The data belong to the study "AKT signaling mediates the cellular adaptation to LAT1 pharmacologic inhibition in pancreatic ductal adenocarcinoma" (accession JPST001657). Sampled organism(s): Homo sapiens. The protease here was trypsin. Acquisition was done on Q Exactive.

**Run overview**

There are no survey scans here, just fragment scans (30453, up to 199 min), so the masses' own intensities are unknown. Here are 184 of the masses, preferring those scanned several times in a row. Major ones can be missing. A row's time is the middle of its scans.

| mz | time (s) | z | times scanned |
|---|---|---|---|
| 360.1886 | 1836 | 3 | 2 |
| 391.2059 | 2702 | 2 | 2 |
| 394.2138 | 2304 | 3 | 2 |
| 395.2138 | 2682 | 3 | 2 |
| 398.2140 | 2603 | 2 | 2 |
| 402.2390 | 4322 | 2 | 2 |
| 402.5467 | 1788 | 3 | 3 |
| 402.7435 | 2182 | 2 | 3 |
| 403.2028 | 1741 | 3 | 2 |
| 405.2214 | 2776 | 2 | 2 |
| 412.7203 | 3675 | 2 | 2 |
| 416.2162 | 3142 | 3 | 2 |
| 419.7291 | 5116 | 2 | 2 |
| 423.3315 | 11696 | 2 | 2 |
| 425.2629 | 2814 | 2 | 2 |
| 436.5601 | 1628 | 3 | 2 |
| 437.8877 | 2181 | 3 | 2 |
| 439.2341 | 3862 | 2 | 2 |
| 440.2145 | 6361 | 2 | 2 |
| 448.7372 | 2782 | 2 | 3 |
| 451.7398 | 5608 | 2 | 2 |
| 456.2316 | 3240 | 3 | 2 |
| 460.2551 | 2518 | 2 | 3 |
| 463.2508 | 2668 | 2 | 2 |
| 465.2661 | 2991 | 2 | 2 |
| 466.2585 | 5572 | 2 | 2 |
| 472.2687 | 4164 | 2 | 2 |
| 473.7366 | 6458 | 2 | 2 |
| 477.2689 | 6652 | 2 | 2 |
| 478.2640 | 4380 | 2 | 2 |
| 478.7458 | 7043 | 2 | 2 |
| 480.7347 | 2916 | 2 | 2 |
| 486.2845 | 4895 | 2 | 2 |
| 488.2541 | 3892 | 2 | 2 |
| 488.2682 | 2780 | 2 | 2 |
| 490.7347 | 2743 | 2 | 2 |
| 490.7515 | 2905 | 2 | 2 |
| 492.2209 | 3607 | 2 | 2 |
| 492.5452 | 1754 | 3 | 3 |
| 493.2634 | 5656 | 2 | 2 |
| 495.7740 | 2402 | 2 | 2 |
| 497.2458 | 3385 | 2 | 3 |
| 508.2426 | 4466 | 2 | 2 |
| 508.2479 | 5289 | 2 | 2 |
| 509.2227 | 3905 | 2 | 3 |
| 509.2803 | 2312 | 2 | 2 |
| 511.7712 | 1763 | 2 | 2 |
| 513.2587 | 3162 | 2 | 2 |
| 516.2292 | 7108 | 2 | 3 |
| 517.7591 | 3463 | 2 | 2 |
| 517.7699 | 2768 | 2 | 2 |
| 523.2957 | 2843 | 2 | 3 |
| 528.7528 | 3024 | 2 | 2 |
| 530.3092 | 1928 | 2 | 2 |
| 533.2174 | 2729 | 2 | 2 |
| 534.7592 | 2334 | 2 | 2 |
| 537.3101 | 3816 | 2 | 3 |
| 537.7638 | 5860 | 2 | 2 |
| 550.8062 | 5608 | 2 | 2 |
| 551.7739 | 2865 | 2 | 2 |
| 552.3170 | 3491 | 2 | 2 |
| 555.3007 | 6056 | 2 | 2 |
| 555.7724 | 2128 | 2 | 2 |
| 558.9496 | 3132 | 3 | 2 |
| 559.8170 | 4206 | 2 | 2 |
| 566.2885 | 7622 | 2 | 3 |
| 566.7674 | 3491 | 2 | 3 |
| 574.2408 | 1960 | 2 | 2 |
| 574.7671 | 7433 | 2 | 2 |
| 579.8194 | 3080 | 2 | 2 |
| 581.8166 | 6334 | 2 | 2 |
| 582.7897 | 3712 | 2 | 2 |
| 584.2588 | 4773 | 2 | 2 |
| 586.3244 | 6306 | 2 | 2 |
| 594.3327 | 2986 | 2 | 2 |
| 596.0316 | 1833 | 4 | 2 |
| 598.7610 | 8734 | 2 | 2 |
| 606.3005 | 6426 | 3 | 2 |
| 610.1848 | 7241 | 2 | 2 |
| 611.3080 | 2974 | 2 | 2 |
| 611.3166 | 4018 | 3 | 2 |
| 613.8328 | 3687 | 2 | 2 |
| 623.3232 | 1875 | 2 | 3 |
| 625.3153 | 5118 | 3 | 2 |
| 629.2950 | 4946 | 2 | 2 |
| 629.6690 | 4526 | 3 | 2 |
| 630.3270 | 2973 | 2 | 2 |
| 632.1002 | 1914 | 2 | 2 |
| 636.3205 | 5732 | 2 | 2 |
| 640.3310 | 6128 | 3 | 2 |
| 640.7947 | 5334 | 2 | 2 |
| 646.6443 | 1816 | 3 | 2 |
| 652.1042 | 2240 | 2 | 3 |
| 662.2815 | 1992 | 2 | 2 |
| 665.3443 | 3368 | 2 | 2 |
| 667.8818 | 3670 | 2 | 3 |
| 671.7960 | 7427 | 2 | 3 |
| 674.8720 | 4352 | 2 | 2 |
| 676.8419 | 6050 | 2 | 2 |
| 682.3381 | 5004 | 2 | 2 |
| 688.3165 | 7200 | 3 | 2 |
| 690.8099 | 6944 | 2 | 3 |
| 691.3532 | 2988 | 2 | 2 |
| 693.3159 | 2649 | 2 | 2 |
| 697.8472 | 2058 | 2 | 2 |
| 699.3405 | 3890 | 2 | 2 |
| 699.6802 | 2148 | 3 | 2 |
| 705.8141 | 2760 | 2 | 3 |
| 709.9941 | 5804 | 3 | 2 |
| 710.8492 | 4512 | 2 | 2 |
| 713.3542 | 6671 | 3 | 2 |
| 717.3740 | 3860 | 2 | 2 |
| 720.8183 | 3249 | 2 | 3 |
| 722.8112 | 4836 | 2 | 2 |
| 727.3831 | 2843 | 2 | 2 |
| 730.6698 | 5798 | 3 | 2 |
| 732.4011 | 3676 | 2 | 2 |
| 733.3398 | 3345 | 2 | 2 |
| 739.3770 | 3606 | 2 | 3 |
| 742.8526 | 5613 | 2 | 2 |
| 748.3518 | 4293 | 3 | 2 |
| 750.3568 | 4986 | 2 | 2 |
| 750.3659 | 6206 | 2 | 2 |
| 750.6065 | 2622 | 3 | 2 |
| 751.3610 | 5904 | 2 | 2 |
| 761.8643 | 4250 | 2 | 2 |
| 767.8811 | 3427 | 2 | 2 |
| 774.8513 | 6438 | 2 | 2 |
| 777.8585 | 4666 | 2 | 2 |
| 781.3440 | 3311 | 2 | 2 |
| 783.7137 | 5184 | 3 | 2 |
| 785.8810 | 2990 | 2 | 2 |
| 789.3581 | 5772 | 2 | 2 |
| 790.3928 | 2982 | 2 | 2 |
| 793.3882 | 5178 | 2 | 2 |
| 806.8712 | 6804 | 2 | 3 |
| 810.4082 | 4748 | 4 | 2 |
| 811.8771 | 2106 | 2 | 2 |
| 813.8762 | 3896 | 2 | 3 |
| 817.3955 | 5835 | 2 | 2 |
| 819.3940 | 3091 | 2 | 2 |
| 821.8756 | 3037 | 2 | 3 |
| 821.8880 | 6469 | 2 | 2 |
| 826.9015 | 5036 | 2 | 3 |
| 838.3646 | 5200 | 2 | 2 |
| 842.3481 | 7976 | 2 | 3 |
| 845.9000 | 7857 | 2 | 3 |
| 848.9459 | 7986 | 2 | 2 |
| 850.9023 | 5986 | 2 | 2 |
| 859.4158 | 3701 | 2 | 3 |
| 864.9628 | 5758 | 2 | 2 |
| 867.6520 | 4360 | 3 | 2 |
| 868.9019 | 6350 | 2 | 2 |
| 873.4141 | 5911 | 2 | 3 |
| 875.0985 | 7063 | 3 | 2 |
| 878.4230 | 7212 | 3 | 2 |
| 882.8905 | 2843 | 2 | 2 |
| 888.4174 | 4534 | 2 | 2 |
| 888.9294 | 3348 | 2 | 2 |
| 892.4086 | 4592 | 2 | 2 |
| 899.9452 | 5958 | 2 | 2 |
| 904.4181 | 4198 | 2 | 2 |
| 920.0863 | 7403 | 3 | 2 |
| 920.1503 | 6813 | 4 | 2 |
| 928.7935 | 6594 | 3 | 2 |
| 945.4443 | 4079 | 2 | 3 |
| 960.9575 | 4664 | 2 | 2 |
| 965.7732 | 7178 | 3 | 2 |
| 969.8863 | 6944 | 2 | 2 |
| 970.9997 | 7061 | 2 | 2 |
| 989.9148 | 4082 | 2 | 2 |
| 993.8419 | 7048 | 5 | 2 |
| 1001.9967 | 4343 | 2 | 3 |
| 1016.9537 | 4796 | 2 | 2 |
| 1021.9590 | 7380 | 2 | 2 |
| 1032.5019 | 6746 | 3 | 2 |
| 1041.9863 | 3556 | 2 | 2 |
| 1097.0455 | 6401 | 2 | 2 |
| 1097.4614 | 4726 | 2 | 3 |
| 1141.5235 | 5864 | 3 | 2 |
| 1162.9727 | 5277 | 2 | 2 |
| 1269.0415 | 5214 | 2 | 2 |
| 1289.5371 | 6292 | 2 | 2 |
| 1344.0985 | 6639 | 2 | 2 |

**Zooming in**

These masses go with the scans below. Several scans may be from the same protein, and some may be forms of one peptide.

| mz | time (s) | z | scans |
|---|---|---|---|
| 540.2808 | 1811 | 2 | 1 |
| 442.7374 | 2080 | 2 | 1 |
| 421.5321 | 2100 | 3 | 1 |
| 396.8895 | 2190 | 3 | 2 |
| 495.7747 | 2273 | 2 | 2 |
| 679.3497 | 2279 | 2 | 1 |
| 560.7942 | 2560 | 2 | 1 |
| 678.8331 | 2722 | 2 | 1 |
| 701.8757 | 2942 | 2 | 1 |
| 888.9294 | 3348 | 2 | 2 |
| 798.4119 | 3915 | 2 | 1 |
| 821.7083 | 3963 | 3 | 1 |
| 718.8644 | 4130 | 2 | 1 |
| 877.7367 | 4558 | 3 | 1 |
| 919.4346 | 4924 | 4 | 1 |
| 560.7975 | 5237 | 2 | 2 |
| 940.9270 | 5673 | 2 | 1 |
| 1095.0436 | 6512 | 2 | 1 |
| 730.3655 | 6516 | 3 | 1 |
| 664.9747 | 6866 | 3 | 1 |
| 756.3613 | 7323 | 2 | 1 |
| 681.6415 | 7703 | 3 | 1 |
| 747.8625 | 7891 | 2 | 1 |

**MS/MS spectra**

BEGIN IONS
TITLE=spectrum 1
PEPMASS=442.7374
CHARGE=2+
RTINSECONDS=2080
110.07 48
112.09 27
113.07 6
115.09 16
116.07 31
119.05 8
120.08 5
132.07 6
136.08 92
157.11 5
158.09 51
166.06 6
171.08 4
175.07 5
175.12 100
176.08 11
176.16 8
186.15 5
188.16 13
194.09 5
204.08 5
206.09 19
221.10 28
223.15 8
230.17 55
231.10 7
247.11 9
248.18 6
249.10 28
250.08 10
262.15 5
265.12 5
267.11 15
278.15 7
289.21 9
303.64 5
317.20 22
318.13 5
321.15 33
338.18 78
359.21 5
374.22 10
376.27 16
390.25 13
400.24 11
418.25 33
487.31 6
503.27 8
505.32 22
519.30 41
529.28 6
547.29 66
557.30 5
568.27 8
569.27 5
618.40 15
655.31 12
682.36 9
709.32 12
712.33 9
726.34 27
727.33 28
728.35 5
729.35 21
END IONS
Leading candidate: no peptide assigned

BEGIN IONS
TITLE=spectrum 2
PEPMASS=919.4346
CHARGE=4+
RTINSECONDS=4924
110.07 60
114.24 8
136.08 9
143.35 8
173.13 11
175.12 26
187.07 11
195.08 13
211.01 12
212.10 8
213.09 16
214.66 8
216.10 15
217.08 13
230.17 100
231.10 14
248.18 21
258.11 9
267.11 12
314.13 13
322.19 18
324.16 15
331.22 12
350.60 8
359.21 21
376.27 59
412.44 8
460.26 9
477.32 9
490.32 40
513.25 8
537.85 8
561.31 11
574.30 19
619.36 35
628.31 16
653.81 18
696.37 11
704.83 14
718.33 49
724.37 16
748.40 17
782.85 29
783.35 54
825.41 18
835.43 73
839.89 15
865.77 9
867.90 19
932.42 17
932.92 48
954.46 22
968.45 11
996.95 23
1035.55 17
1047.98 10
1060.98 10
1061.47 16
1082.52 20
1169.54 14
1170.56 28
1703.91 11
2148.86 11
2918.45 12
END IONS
Leading candidate: [+229.1629]-ETTYTEQSHEELGEAGEASQTETVSEENK[+229.1629] selected as M+3 [98%]
Identified fragments:
ion	m/z
immonium H	110.07
immonium Y	136.08
internal-GE	187.07
internal-TE-H2O	213.09
internal-QS	216.10
internal-SE	217.08
tag ion	230.17
internal-TE	231.10
internal-EQ	258.11
internal-HE	267.11
a1	331.22
b1	359.21
y1	376.27
b2	460.26
y2	490.32
b3	561.31
y3	619.36
b9(2+)	653.81
a4	696.37
b10(2+)	718.33
b4	724.37
y4	748.40
b11(2+)	782.85
b11(2+) isotope	783.35
b5	825.41
y5	835.43
b13(2+)	867.90
b14(2+)	932.42
b14(2+) isotope	932.92
b6	954.46
y7	1035.55
b17(2+)	1060.98
b17(2+) isotope	1061.47
b7	1082.52
b8	1169.54
b8 isotope	1170.56

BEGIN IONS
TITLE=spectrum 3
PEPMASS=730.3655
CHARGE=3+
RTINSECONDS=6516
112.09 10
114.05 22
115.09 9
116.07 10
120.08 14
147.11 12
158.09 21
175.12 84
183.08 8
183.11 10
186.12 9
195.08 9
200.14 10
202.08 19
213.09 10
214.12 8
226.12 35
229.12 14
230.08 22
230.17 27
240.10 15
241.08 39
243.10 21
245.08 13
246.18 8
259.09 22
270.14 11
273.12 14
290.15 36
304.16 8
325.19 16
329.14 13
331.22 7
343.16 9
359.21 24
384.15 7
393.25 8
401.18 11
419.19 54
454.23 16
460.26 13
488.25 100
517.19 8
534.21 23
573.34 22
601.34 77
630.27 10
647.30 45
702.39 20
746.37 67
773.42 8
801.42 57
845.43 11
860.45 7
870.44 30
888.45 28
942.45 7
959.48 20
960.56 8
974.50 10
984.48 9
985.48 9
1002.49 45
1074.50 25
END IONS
Leading candidate: [+229.1629]-EEIEASNIDNVVLDEDR [99%]
Identified fragments:
ion	m/z
immonium R-NH3	112.09
y1-NH3	158.09
y1	175.12
internal-NV-CO	186.12
internal-SN	202.08
internal-NV	214.12
internal-ID	229.12
internal-DN	230.08
tag ion	230.17
internal-DE	245.08
y2-NH3	273.12
y2	290.15
internal-DNV	329.14
a1	331.22
internal-NID	343.16
b1	359.21
y3-H2O	401.18
y3	419.19
a2	460.26
b2	488.25
y4-NH3	517.19
y4	534.21
a3	573.34
b3	601.34
y5-NH3	630.27
y5	647.30
y6	746.37
a5	773.42
b5	801.42
y7	845.43
a6	860.45
b6-H2O	870.44
b6	888.45
y8-NH3	942.45
y8	959.48
a7	974.50
b7-H2O	984.48
b7-H2O isotope	985.48
b7	1002.49
y9	1074.50

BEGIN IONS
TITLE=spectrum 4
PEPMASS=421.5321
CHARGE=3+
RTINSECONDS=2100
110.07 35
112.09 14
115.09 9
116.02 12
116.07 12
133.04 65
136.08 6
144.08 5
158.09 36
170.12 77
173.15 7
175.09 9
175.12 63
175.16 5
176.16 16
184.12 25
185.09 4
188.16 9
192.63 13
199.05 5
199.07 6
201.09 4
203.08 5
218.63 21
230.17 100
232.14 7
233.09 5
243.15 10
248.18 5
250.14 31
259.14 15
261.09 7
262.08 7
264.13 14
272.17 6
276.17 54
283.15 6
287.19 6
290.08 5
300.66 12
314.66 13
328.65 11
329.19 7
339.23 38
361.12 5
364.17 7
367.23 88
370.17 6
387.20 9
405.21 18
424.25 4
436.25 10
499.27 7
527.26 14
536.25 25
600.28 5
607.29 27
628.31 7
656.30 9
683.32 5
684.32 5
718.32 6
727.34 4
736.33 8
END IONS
Leading candidate: [+229.1629]-HC[+57.0215]EAMETR [99%]
Identified fragments:
ion	m/z
immonium H	110.07
immonium R-NH3	112.09
immonium C(cam)	133.04
y1-NH3	158.09
internal-AM-CO	175.09
y1	175.12
b1(2+)	184.12
internal-EA	201.09
internal-AM	203.08
tag ion	230.17
internal-ME-CO	233.09
y2-NH3	259.14
internal-ME	261.09
internal-C[+57.0215]E-CO	262.08
b2(2+)	264.13
y2	276.17
internal-C[+57.0215]E	290.08
b3(2+)	328.65
a1	339.23
internal-C[+57.0215]EA	361.12
b4(2+)	364.17
b1	367.23
y3-H2O	387.20
y3	405.21
a2	499.27
b2	527.26
y4	536.25
y5	607.29
a3	628.31
b3	656.30
y6-H2O	718.32
b4	727.34
y6	736.33

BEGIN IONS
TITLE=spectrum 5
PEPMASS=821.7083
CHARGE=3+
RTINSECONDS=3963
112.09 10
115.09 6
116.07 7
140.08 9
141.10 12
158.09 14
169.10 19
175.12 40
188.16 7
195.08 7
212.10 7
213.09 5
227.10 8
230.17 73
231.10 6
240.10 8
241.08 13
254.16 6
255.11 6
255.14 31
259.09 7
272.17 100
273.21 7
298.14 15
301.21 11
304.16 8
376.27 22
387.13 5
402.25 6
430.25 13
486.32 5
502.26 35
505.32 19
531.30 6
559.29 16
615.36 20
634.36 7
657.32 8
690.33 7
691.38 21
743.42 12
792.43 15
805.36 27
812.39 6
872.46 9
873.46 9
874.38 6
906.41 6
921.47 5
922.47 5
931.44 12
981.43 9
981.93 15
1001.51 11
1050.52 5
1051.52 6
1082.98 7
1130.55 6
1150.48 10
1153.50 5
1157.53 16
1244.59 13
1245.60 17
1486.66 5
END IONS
Leading candidate: [+229.1629]-AEEMDTEDRPEASGVDTEPR [99%]
Identified fragments:
ion	m/z
immonium R-NH3	112.09
y1-NH3	158.09
y1	175.12
internal-TE-H2O	213.09
internal-PE	227.10
tag ion	230.17
internal-TE	231.10
internal-EE-H2O	241.08
y2-H2O	254.16
y2-NH3	255.14
internal-EE	259.09
y2	272.17
a1	273.21
internal-PEA	298.14
b1	301.21
a2	402.25
b2	430.25
y4	502.26
a3	531.30
b3	559.29
y12(2+)	657.32
b4	690.33
b5	805.36
b14(2+)	874.38
b6	906.41
y9	931.44
b16(2+)	981.43
b16(2+) isotope	981.93
b8	1150.48
y11	1157.53

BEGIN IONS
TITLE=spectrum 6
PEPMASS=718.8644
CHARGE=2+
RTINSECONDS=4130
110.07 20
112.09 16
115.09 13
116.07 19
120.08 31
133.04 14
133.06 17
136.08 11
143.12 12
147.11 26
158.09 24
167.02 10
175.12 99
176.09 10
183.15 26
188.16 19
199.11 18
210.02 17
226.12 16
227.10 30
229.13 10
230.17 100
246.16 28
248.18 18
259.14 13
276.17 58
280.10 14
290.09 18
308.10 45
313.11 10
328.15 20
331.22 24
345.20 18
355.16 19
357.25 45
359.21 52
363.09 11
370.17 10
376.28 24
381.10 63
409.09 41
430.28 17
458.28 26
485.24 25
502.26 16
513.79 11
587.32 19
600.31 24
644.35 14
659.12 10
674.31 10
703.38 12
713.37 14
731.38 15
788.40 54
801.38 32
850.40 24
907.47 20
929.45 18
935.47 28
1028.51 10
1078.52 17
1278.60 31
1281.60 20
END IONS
Leading candidate: [+229.1629]-EVEGSGFPETR [99%]
Identified fragments:
ion	m/z
immonium R-NH3	112.09
immonium F	120.08
y1-NH3	158.09
y1	175.12
tag ion	230.17
y2-NH3	259.14
y2	276.17
internal-PET	328.15
a1	331.22
b1	359.21
a2	430.28
b2	458.28
y4-NH3	485.24
y4	502.26
b3	587.32
b4	644.35
a5	703.38
b5-H2O	713.37
b5	731.38
b6	788.40
y8	850.40
a7	907.47
b7	935.47
y10	1078.52

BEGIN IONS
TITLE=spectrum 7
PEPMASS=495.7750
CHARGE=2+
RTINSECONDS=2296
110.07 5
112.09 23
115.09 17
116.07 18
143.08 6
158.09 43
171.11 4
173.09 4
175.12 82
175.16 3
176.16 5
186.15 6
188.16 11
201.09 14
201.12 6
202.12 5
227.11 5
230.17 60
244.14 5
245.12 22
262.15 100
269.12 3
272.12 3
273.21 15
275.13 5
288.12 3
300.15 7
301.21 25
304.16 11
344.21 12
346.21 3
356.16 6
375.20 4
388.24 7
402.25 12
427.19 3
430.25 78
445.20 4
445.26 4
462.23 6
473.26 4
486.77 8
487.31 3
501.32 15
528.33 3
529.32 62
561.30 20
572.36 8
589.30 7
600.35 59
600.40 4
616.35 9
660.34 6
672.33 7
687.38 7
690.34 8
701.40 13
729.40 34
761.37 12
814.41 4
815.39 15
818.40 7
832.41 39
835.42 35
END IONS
Leading candidate: [+229.1629]-AEVAESR [99%]
Identified fragments:
ion	m/z
immonium R-NH3	112.09
y1-NH3	158.09
internal-VA	171.11
internal-AE-CO	173.09
y1	175.12
internal-AE	201.09
tag ion	230.17
y2-H2O	244.14
y2-NH3	245.12
y2	262.15
a1	273.21
internal-AES	288.12
internal-EVA	300.15
b1	301.21
a2	402.25
b2	430.25
y4-NH3	445.20
y4	462.23
precursor-H2O(2+)	486.77
a3	501.32
b3	529.32
y5	561.30
a4	572.36
b4	600.35
y6-H2O	672.33
y6	690.34
a5	701.40
b5	729.40

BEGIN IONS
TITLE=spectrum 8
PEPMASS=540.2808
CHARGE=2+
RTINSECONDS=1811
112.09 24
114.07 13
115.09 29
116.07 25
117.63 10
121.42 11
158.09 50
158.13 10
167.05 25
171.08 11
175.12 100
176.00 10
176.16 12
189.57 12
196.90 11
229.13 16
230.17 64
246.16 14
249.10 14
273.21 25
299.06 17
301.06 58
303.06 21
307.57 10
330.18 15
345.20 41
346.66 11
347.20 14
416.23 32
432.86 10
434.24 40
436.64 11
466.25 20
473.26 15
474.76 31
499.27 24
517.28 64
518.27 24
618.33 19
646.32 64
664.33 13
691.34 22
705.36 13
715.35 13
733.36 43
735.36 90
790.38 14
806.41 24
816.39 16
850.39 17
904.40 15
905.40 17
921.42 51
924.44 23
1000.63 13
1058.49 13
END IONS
Leading candidate: [+229.1629]-DATESTAR [99%]
Identified fragments:
ion	m/z
immonium R-NH3	112.09
y1-NH3	158.09
y1	175.12
y2-NH3	229.13
tag ion	230.17
y2	246.16
y3-NH3	330.18
b1	345.20
y3	347.20
b2	416.23
y4	434.24
b3-H2O	499.27
b3	517.28
a4	618.33
b4	646.32
y6	664.33
a5	705.36
b5-H2O	715.35
b5	733.36
y7	735.36
b6-H2O	816.39

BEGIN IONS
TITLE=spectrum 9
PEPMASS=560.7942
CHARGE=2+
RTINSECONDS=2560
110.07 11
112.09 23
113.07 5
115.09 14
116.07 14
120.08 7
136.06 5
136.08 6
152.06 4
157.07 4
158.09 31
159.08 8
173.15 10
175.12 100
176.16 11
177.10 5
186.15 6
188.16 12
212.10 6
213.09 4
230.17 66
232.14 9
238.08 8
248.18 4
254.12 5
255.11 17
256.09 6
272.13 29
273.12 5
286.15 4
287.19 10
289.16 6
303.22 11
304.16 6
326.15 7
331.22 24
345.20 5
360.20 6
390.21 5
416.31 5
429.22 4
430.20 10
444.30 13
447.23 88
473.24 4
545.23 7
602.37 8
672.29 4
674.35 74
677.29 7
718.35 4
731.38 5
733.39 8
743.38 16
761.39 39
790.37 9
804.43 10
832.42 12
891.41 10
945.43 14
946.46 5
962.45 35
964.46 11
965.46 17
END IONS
Leading candidate: [+229.1629]-TLDDSANR [99%]
Identified fragments:
ion	m/z
immonium R-NH3	112.09
y1-NH3	158.09
internal-SA	159.08
y1	175.12
tag ion	230.17
y2-NH3	272.13
y5-NH3(2+)	273.12
y2	289.16
a1	303.22
b1	331.22
y3	360.20
a2	416.31
y4-H2O	429.22
y4-NH3	430.20
b2	444.30
y4	447.23
y5-NH3	545.23
b4	674.35
y6	677.29
a5	733.39
b5-H2O	743.38
b5	761.39
y7	790.37
a6	804.43
b6	832.42
b7	946.46

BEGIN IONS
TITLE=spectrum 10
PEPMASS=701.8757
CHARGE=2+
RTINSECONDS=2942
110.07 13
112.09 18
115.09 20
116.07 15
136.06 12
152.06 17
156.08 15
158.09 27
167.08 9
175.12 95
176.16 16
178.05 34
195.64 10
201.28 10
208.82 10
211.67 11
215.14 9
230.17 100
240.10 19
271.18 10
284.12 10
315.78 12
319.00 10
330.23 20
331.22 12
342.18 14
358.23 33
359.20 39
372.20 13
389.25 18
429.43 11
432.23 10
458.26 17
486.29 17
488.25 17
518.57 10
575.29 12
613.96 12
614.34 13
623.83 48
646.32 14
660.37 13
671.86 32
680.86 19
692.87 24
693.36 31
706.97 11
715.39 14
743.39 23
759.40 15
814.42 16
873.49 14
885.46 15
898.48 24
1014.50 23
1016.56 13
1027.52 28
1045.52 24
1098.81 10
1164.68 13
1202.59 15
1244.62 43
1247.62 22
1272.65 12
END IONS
Leading candidate: [+229.1629]-QQQEAAETIR [99%]
Identified fragments:
ion	m/z
immonium R-NH3	112.09
y1-NH3	158.09
y1	175.12
tag ion	230.17
y2-NH3	271.18
a1	330.23
b1	358.23
y3	389.25
b2	486.29
b3	614.34
y6	660.37
precursor-H2O(2+)	692.87
precursor-NH3(2+)	693.36
a4	715.39
b4	743.39
b5	814.42
b6	885.46
b7	1014.50
y9-H2O	1027.52
y9	1045.52

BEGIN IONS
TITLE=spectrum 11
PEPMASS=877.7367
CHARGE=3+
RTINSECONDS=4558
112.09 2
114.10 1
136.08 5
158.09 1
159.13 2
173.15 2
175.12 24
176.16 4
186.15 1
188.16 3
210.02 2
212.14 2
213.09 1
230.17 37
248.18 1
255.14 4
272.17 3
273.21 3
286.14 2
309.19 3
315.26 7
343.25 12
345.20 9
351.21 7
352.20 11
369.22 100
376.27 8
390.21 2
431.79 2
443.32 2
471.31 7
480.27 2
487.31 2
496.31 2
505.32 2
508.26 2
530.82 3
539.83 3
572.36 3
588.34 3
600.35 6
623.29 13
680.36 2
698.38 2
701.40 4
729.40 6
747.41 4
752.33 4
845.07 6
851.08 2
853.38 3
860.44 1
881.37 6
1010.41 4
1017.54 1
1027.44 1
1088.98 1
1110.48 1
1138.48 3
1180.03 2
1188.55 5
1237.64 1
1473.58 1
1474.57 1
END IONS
Leading candidate: [+229.1629]-DYDEEEQGYDS[+79.9663]EK[+229.1629]EK[+229.1629] [99%]
Identified fragments:
ion	m/z
immonium Y	136.08
tag ion	230.17
b1	345.20
y1	376.27
y3(2+)	431.79
a2	480.27
y2-H2O	487.31
y4(2+)	496.31
y2	505.32
b2	508.26
y5-H3PO4(2+)	530.82
y6-H3PO4(2+)	588.34
b3	623.29
y8-H3PO4(2+)	698.38
b4	752.33
precursor-H3PO4(3+)	845.07
a5	853.38
b5	881.37
b6	1010.41
a7	1110.48
b7	1138.48
b10	1473.58

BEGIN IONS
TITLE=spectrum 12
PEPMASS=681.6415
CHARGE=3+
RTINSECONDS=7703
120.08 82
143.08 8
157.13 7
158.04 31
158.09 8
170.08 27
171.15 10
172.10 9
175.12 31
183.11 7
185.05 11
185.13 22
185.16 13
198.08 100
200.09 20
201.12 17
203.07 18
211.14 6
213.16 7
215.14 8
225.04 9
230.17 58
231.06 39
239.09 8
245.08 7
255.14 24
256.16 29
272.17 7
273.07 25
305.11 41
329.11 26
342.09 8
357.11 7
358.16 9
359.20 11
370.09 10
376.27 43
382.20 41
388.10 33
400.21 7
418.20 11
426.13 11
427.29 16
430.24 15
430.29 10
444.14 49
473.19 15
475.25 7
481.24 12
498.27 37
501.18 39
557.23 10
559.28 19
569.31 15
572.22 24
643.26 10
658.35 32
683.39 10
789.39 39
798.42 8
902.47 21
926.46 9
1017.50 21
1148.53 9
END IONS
Leading candidate: none found

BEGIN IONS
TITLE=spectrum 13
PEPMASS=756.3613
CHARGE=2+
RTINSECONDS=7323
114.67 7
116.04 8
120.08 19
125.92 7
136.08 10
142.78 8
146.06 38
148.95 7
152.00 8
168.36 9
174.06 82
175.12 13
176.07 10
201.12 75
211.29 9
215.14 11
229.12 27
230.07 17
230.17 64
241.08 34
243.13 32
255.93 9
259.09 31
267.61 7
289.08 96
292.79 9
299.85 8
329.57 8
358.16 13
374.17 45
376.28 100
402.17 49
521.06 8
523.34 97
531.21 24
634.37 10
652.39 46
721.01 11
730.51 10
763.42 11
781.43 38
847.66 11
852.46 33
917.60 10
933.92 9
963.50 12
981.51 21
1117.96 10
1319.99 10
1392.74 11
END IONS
Leading candidate: [+42.0106]-MDLEEAEEFK[+229.1629] [99%]
Identified fragments:
ion	m/z
immonium F	120.08
a1	146.06
b1	174.06
internal-DL-CO	201.12
internal-LE-CO	215.14
internal-DL	229.12
tag ion	230.17
internal-EE-H2O	241.08
internal-LE	243.13
internal-EE	259.09
b2	289.08
internal-DLE	358.16
a3	374.17
y1	376.28
b3	402.17
y2	523.34
b4	531.21
y3-H2O	634.37
y3	652.39
y4-H2O	763.42
y4	781.43
y5	852.46
y6-H2O	963.50
y6	981.51

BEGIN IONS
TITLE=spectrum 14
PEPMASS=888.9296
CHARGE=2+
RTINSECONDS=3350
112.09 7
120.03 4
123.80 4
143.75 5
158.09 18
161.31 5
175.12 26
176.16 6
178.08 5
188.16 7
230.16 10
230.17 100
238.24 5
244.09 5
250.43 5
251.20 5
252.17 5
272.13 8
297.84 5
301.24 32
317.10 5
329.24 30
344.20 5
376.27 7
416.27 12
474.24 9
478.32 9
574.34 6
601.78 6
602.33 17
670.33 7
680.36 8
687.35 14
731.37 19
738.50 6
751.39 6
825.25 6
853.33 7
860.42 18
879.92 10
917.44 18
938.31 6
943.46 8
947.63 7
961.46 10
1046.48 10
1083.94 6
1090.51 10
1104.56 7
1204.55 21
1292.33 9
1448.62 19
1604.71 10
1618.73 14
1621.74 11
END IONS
Leading candidate: [+229.1629]-VSGEEETENVGGANR [99%]
Identified fragments:
ion	m/z
immonium R-NH3	112.09
y1-NH3	158.09
y1	175.12
tag ion	230.17
internal-EN	244.09
y2-NH3	272.13
a1	301.24
b1	329.24
b2	416.27
y5	474.24
a4	574.34
b4	602.33
y7-NH3	670.33
y7	687.35
b5	731.37
b6	860.42
precursor-H2O(2+)	879.92
y9	917.44
b7-H2O	943.46
b7	961.46
y10	1046.48
b8	1090.51
b9	1204.55
y14	1448.62

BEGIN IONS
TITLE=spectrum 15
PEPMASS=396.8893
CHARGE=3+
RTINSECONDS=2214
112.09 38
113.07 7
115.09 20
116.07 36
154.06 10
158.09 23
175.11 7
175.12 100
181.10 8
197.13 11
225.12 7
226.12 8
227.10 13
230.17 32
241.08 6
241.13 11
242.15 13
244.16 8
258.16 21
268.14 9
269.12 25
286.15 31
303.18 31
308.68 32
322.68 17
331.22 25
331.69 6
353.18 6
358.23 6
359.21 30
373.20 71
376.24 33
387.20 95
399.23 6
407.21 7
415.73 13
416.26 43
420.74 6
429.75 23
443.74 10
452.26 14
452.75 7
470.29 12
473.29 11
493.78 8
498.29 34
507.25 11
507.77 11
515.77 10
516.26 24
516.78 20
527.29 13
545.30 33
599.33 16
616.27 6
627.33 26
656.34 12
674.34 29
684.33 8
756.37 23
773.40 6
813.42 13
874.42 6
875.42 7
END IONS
Leading candidate: [+229.1629]-EREELQR [95%]
Identified fragments:
ion	m/z
immonium R-NH3	112.09
y1-NH3	158.09
y1	175.12
tag ion	230.17
internal-LQ	242.15
b2(2+)	258.16
y2-NH3	286.15
y2	303.18
b3(2+)	322.68
a1	331.22
b1	359.21
b4(2+)	387.20
y3-NH3	399.23
y6-NH3(2+)	407.21
y6(2+)	415.73
y3	416.26
b5(2+)	443.74
b2-NH3	498.29
b6(2+)	507.77
y4-H2O	527.29
y4	545.30
b3-NH3	627.33
y5-H2O	656.34
y5	674.34
b4-NH3	756.37
b4	773.40
y6-NH3	813.42

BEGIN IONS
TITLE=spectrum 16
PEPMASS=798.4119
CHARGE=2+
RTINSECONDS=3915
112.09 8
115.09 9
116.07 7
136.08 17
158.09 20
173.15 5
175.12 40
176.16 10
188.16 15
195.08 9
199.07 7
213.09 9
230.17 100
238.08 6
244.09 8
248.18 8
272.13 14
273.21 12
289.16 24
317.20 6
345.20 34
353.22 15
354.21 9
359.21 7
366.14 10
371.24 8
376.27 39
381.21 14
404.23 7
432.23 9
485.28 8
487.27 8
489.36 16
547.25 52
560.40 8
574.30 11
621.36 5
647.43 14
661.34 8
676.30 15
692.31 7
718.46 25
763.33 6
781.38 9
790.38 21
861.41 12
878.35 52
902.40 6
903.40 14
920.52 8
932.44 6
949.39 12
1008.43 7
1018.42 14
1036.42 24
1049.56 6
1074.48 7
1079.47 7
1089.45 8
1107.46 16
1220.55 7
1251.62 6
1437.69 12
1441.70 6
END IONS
Leading candidate: [+229.1629]-DSDESDASALK[+229.1629] [99%]
Identified fragments:
ion	m/z
tag ion	230.17
a1	317.20
b1	345.20
y1	376.27
a2	404.23
b2	432.23
y2	489.36
b3	547.25
y3	560.40
y4	647.43
b4	676.30
y5	718.46
b5	763.33
b6	878.35
y7	920.52
b7	949.39
a8	1008.43
b8-H2O	1018.42
b8	1036.42
y8	1049.56
a9	1079.47
b9-H2O	1089.45
b9	1107.46
b10	1220.55
y10	1251.62

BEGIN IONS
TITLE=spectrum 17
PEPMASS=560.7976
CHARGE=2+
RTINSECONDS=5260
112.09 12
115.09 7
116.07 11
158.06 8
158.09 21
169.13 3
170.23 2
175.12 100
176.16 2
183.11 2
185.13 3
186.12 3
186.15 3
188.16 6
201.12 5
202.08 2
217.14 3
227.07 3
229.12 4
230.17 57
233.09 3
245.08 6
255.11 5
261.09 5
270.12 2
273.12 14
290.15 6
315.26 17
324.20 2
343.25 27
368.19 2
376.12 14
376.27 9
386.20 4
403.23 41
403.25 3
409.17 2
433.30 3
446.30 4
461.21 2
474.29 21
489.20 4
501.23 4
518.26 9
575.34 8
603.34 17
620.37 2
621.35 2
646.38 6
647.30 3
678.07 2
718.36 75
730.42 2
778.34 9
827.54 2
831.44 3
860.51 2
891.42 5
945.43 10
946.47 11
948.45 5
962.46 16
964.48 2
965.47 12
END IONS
Leading candidate: [+229.1629]-LMEDLDR [99%]
Identified fragments:
ion	m/z
immonium R-NH3	112.09
y1-NH3	158.09
y1	175.12
internal-DL-CO	201.12
internal-ED-H2O	227.07
internal-DL	229.12
tag ion	230.17
internal-ME-CO	233.09
internal-ED	245.08
internal-ME	261.09
y2-NH3	273.12
y2	290.15
a1	315.26
b1	343.25
internal-MED	376.12
y3-NH3	386.20
y3	403.23
a2	446.30
b2	474.29
internal-MEDL	489.20
y4-NH3	501.23
y4	518.26
a3	575.34
b3	603.34
y5	647.30
b4	718.36
y6	778.34
b5	831.44
b6	946.47

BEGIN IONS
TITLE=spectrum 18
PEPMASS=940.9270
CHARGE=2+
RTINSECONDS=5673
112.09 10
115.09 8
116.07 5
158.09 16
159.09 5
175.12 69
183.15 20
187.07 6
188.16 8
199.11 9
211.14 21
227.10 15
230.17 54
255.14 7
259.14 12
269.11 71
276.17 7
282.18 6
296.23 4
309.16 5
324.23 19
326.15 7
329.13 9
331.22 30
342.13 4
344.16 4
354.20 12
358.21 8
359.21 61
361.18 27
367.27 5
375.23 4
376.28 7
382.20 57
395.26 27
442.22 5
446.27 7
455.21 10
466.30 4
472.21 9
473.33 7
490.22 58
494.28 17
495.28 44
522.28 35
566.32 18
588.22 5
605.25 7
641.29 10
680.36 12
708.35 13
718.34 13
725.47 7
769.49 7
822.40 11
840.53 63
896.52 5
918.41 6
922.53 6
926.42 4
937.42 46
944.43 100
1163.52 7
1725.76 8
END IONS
Leading candidate: [+229.1629]-EYWNDPELDEGER [99%]
Identified fragments:
ion	m/z
immonium R-NH3	112.09
y1-NH3	158.09
immonium W	159.09
y1	175.12
internal-EG	187.07
internal-PE-CO	199.11
internal-PE	227.10
tag ion	230.17
a1	331.22
internal-DPE	342.13
y3-NH3	344.16
b1	359.21
y3	361.18
internal-DPEL	455.21
y4-H2O	472.21
y4	490.22
a2	494.28
b2	522.28
y5-NH3	588.22
y5	605.25
a3	680.36
b3	708.35
y6	718.34
b4	822.40
y8-H2O	926.42
b5	937.42
y8	944.43
b7	1163.52

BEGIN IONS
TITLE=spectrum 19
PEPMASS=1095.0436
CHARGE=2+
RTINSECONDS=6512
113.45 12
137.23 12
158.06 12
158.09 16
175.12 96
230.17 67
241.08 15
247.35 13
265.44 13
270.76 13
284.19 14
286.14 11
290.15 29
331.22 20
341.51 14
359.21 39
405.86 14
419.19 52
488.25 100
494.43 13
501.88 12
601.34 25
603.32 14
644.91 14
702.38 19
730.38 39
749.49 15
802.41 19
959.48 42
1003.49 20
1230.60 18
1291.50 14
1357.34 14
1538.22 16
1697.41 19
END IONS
The same neutral mass as scan 3, in a different charge state and at about the same time. Shared peaks include scan 3's b1, b2, b3, y1, y2, y3 and y8.
Leading candidate: [+229.1629]-EEIEASNIDNVVLDEDR [99%]
Identified fragments:
ion	m/z
y1-NH3	158.09
y1	175.12
tag ion	230.17
y2	290.15
a1	331.22
b1	359.21
y3	419.19
b2	488.25
b3	601.34
a4	702.38
b4	730.38
y8	959.48
b9	1230.60

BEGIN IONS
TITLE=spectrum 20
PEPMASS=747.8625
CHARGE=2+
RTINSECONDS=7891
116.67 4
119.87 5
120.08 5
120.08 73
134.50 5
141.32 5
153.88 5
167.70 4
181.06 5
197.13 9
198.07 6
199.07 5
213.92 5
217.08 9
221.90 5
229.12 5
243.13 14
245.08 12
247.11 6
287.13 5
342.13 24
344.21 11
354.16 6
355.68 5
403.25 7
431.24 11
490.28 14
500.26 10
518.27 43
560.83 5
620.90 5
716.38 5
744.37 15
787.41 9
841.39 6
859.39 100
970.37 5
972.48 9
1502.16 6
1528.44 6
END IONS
Leading candidate: [+229.1629]-NSSPEDLFDEI [99%]
Identified fragments:
ion	m/z
immonium F	120.08
internal-ED-CO	217.08
internal-DL	229.12
y2-H2O	243.13
internal-ED	245.08
internal-PED	342.13
b1	344.21
a2	403.25
b2	431.24
a3	490.28
b3-H2O	500.26
b3	518.27
a5	716.38
b5	744.37
b6-H2O	841.39
b6	859.39
b7	972.48

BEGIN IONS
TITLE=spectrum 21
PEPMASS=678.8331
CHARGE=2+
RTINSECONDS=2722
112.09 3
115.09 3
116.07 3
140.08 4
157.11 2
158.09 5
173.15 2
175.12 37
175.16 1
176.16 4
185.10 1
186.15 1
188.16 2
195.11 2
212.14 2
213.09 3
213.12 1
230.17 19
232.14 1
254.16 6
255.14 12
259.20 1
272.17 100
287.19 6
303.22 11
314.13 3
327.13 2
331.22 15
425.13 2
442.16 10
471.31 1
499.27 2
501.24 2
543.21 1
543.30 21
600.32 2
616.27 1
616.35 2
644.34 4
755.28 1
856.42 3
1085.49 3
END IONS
Leading candidate: [+229.1629]-TPDTPN[+0.9840]NDPR [99%]
Identified fragments:
ion	m/z
immonium R-NH3	112.09
y1-H2O	157.11
y1-NH3	158.09
y1	175.12
internal-PD	213.09
tag ion	230.17
y2-H2O	254.16
y2-NH3	255.14
y2	272.17
a1	303.22
internal-PDT	314.13
internal-PN[+0.9840]N	327.13
b1	331.22
internal-PN[+0.9840]ND	442.16
y4	501.24
b3	543.30
y5	616.27
a4	616.35
b4	644.34
b6	856.42
b8	1085.49

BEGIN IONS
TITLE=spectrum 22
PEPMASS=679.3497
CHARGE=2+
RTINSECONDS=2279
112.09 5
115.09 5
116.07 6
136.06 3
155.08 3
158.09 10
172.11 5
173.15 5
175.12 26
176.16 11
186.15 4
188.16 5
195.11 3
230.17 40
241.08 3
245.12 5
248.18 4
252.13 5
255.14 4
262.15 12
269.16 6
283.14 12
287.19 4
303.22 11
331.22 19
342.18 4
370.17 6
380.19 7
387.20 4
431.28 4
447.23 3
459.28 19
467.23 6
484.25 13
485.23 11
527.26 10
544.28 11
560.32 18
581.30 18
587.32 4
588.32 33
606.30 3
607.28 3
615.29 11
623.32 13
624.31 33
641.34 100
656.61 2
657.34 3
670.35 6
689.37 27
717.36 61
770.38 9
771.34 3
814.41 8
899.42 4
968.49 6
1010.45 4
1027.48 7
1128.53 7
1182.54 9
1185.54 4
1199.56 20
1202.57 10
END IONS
Leading candidate: [+229.1629]-TQEEPPGQSR [99%]
Identified fragments:
ion	m/z
immonium R-NH3	112.09
internal-PG	155.08
y1-NH3	158.09
y1	175.12
internal-PP	195.11
tag ion	230.17
y2-NH3	245.12
internal-PPG	252.13
y2	262.15
internal-PGQ	283.14
a1	303.22
b1	331.22
internal-PGQS	370.17
internal-PPGQ	380.19
a2	431.28
y4	447.23
b2	459.28
internal-PPGQS	467.23
y5-NH3	527.26
y5	544.28
a3	560.32
b3	588.32
y6-H2O	623.32
y6-NH3	624.31
y6	641.34
precursor-H2O(2+)	670.35
a4	689.37
b4	717.36
y7	770.38
b5	814.41
y8	899.42
b7	968.49
y9-NH3	1010.45
y9	1027.48

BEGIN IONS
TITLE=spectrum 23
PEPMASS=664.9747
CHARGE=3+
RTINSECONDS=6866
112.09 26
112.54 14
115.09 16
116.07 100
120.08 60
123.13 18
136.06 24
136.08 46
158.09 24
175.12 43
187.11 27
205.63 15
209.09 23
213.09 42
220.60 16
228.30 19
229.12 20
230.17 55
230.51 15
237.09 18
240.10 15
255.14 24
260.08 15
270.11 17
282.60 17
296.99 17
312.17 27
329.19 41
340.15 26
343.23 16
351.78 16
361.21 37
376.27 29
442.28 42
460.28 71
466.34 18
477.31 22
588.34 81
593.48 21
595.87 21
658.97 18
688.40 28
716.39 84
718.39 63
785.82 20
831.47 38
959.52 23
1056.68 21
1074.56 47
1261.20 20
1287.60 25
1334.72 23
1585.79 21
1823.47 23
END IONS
Leading candidate: [+229.1629]-MVQQLQEDVDM[+15.9949]EDAP [90%]
Identified fragments:
ion	m/z
y1	116.07
y2	187.11
tag ion	230.17
b1	361.21
b2	460.28
b3	588.34
precursor-H2O(3+)	658.97
a4	688.40
b4	716.39

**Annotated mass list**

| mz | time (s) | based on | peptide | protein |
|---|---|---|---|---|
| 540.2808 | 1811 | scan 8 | [+229.1629]-DATESTAR | SUPT5H |
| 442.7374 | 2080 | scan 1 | unknown | - |
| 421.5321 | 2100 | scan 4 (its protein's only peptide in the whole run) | [+229.1629]-HC[+57.0215]EAMETR | BLTP3A (rests on one peptide) |
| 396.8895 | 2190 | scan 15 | [+229.1629]-EREELQR | KRI1 |
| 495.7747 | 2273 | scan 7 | [+229.1629]-AEVAESR | a variant or close relative of TPM2 |
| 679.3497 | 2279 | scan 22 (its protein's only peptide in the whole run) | [+229.1629]-TQEEPPGQSR | MYO19 (rests on one peptide) |
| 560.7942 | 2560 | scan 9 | [+229.1629]-TLDDSANR | ADSL |
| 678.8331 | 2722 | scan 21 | [+229.1629]-TPDTPN[+0.9840]NDPR | PKN2 |
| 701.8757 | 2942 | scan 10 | [+229.1629]-QQQEAAETIR | DST |
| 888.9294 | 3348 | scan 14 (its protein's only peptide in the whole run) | [+229.1629]-VSGEEETENVGGANR | BORCS6 (rests on one peptide) |
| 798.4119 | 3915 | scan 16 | [+229.1629]-DSDESDASALK[+229.1629] | DOCK11 |
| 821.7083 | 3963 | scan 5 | [+229.1629]-AEEMDTEDRPEASGVDTEPR | EHBP1L1 |
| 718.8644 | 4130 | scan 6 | [+229.1629]-EVEGSGFPETR | EHBP1L1 |
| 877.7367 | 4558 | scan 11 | [+229.1629]-DYDEEEQGYDS[+79.9663]EK[+229.1629]EK[+229.1629] | SRSF11 |
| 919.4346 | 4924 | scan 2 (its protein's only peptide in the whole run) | [+229.1629]-ETTYTEQSHEELGEAGEASQTETVSEENK[+229.1629] selected as M+3 | OSBPL8 (rests on one peptide) |
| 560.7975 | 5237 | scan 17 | [+229.1629]-LMEDLDR | S100A6 |
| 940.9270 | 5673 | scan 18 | [+229.1629]-EYWNDPELDEGER | KRI1 |
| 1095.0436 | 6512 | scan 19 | [+229.1629]-EEIEASNIDNVVLDEDR | SUPT5H |
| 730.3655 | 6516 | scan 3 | [+229.1629]-EEIEASNIDNVVLDEDR | SUPT5H |
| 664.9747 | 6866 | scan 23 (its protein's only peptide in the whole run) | [+229.1629]-MVQQLQEDVDM[+15.9949]EDAP | RSL24D1 (rests on one peptide) |
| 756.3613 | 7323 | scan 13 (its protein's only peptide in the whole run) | [+42.0106]-MDLEEAEEFK[+229.1629] | TAF1B (rests on one peptide) |
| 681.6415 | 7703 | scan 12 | unknown | - |
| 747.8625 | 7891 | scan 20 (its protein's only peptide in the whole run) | [+229.1629]-NSSPEDLFDEI | XRCC4 (rests on one peptide) |

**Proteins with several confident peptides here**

- Scans 3, 8 and 19: 2 peptides of Transcription elongation factor SPT5 (SUPT5H, O00267). These scans cover residues 103-119 and 726-733 of its 1087 residues.
- Scans 5 and 6: 2 peptides of EH domain-binding protein 1-like protein 1 (EHBP1L1, Q8N3D4). These scans cover residues 378-397 and 588-598 of its 1523 residues.
- Scans 15 and 18: 2 peptides of Protein KRI1 homolog (KRI1, Q8N9T8). These scans cover residues 25-31 and 226-238 of its 703 residues.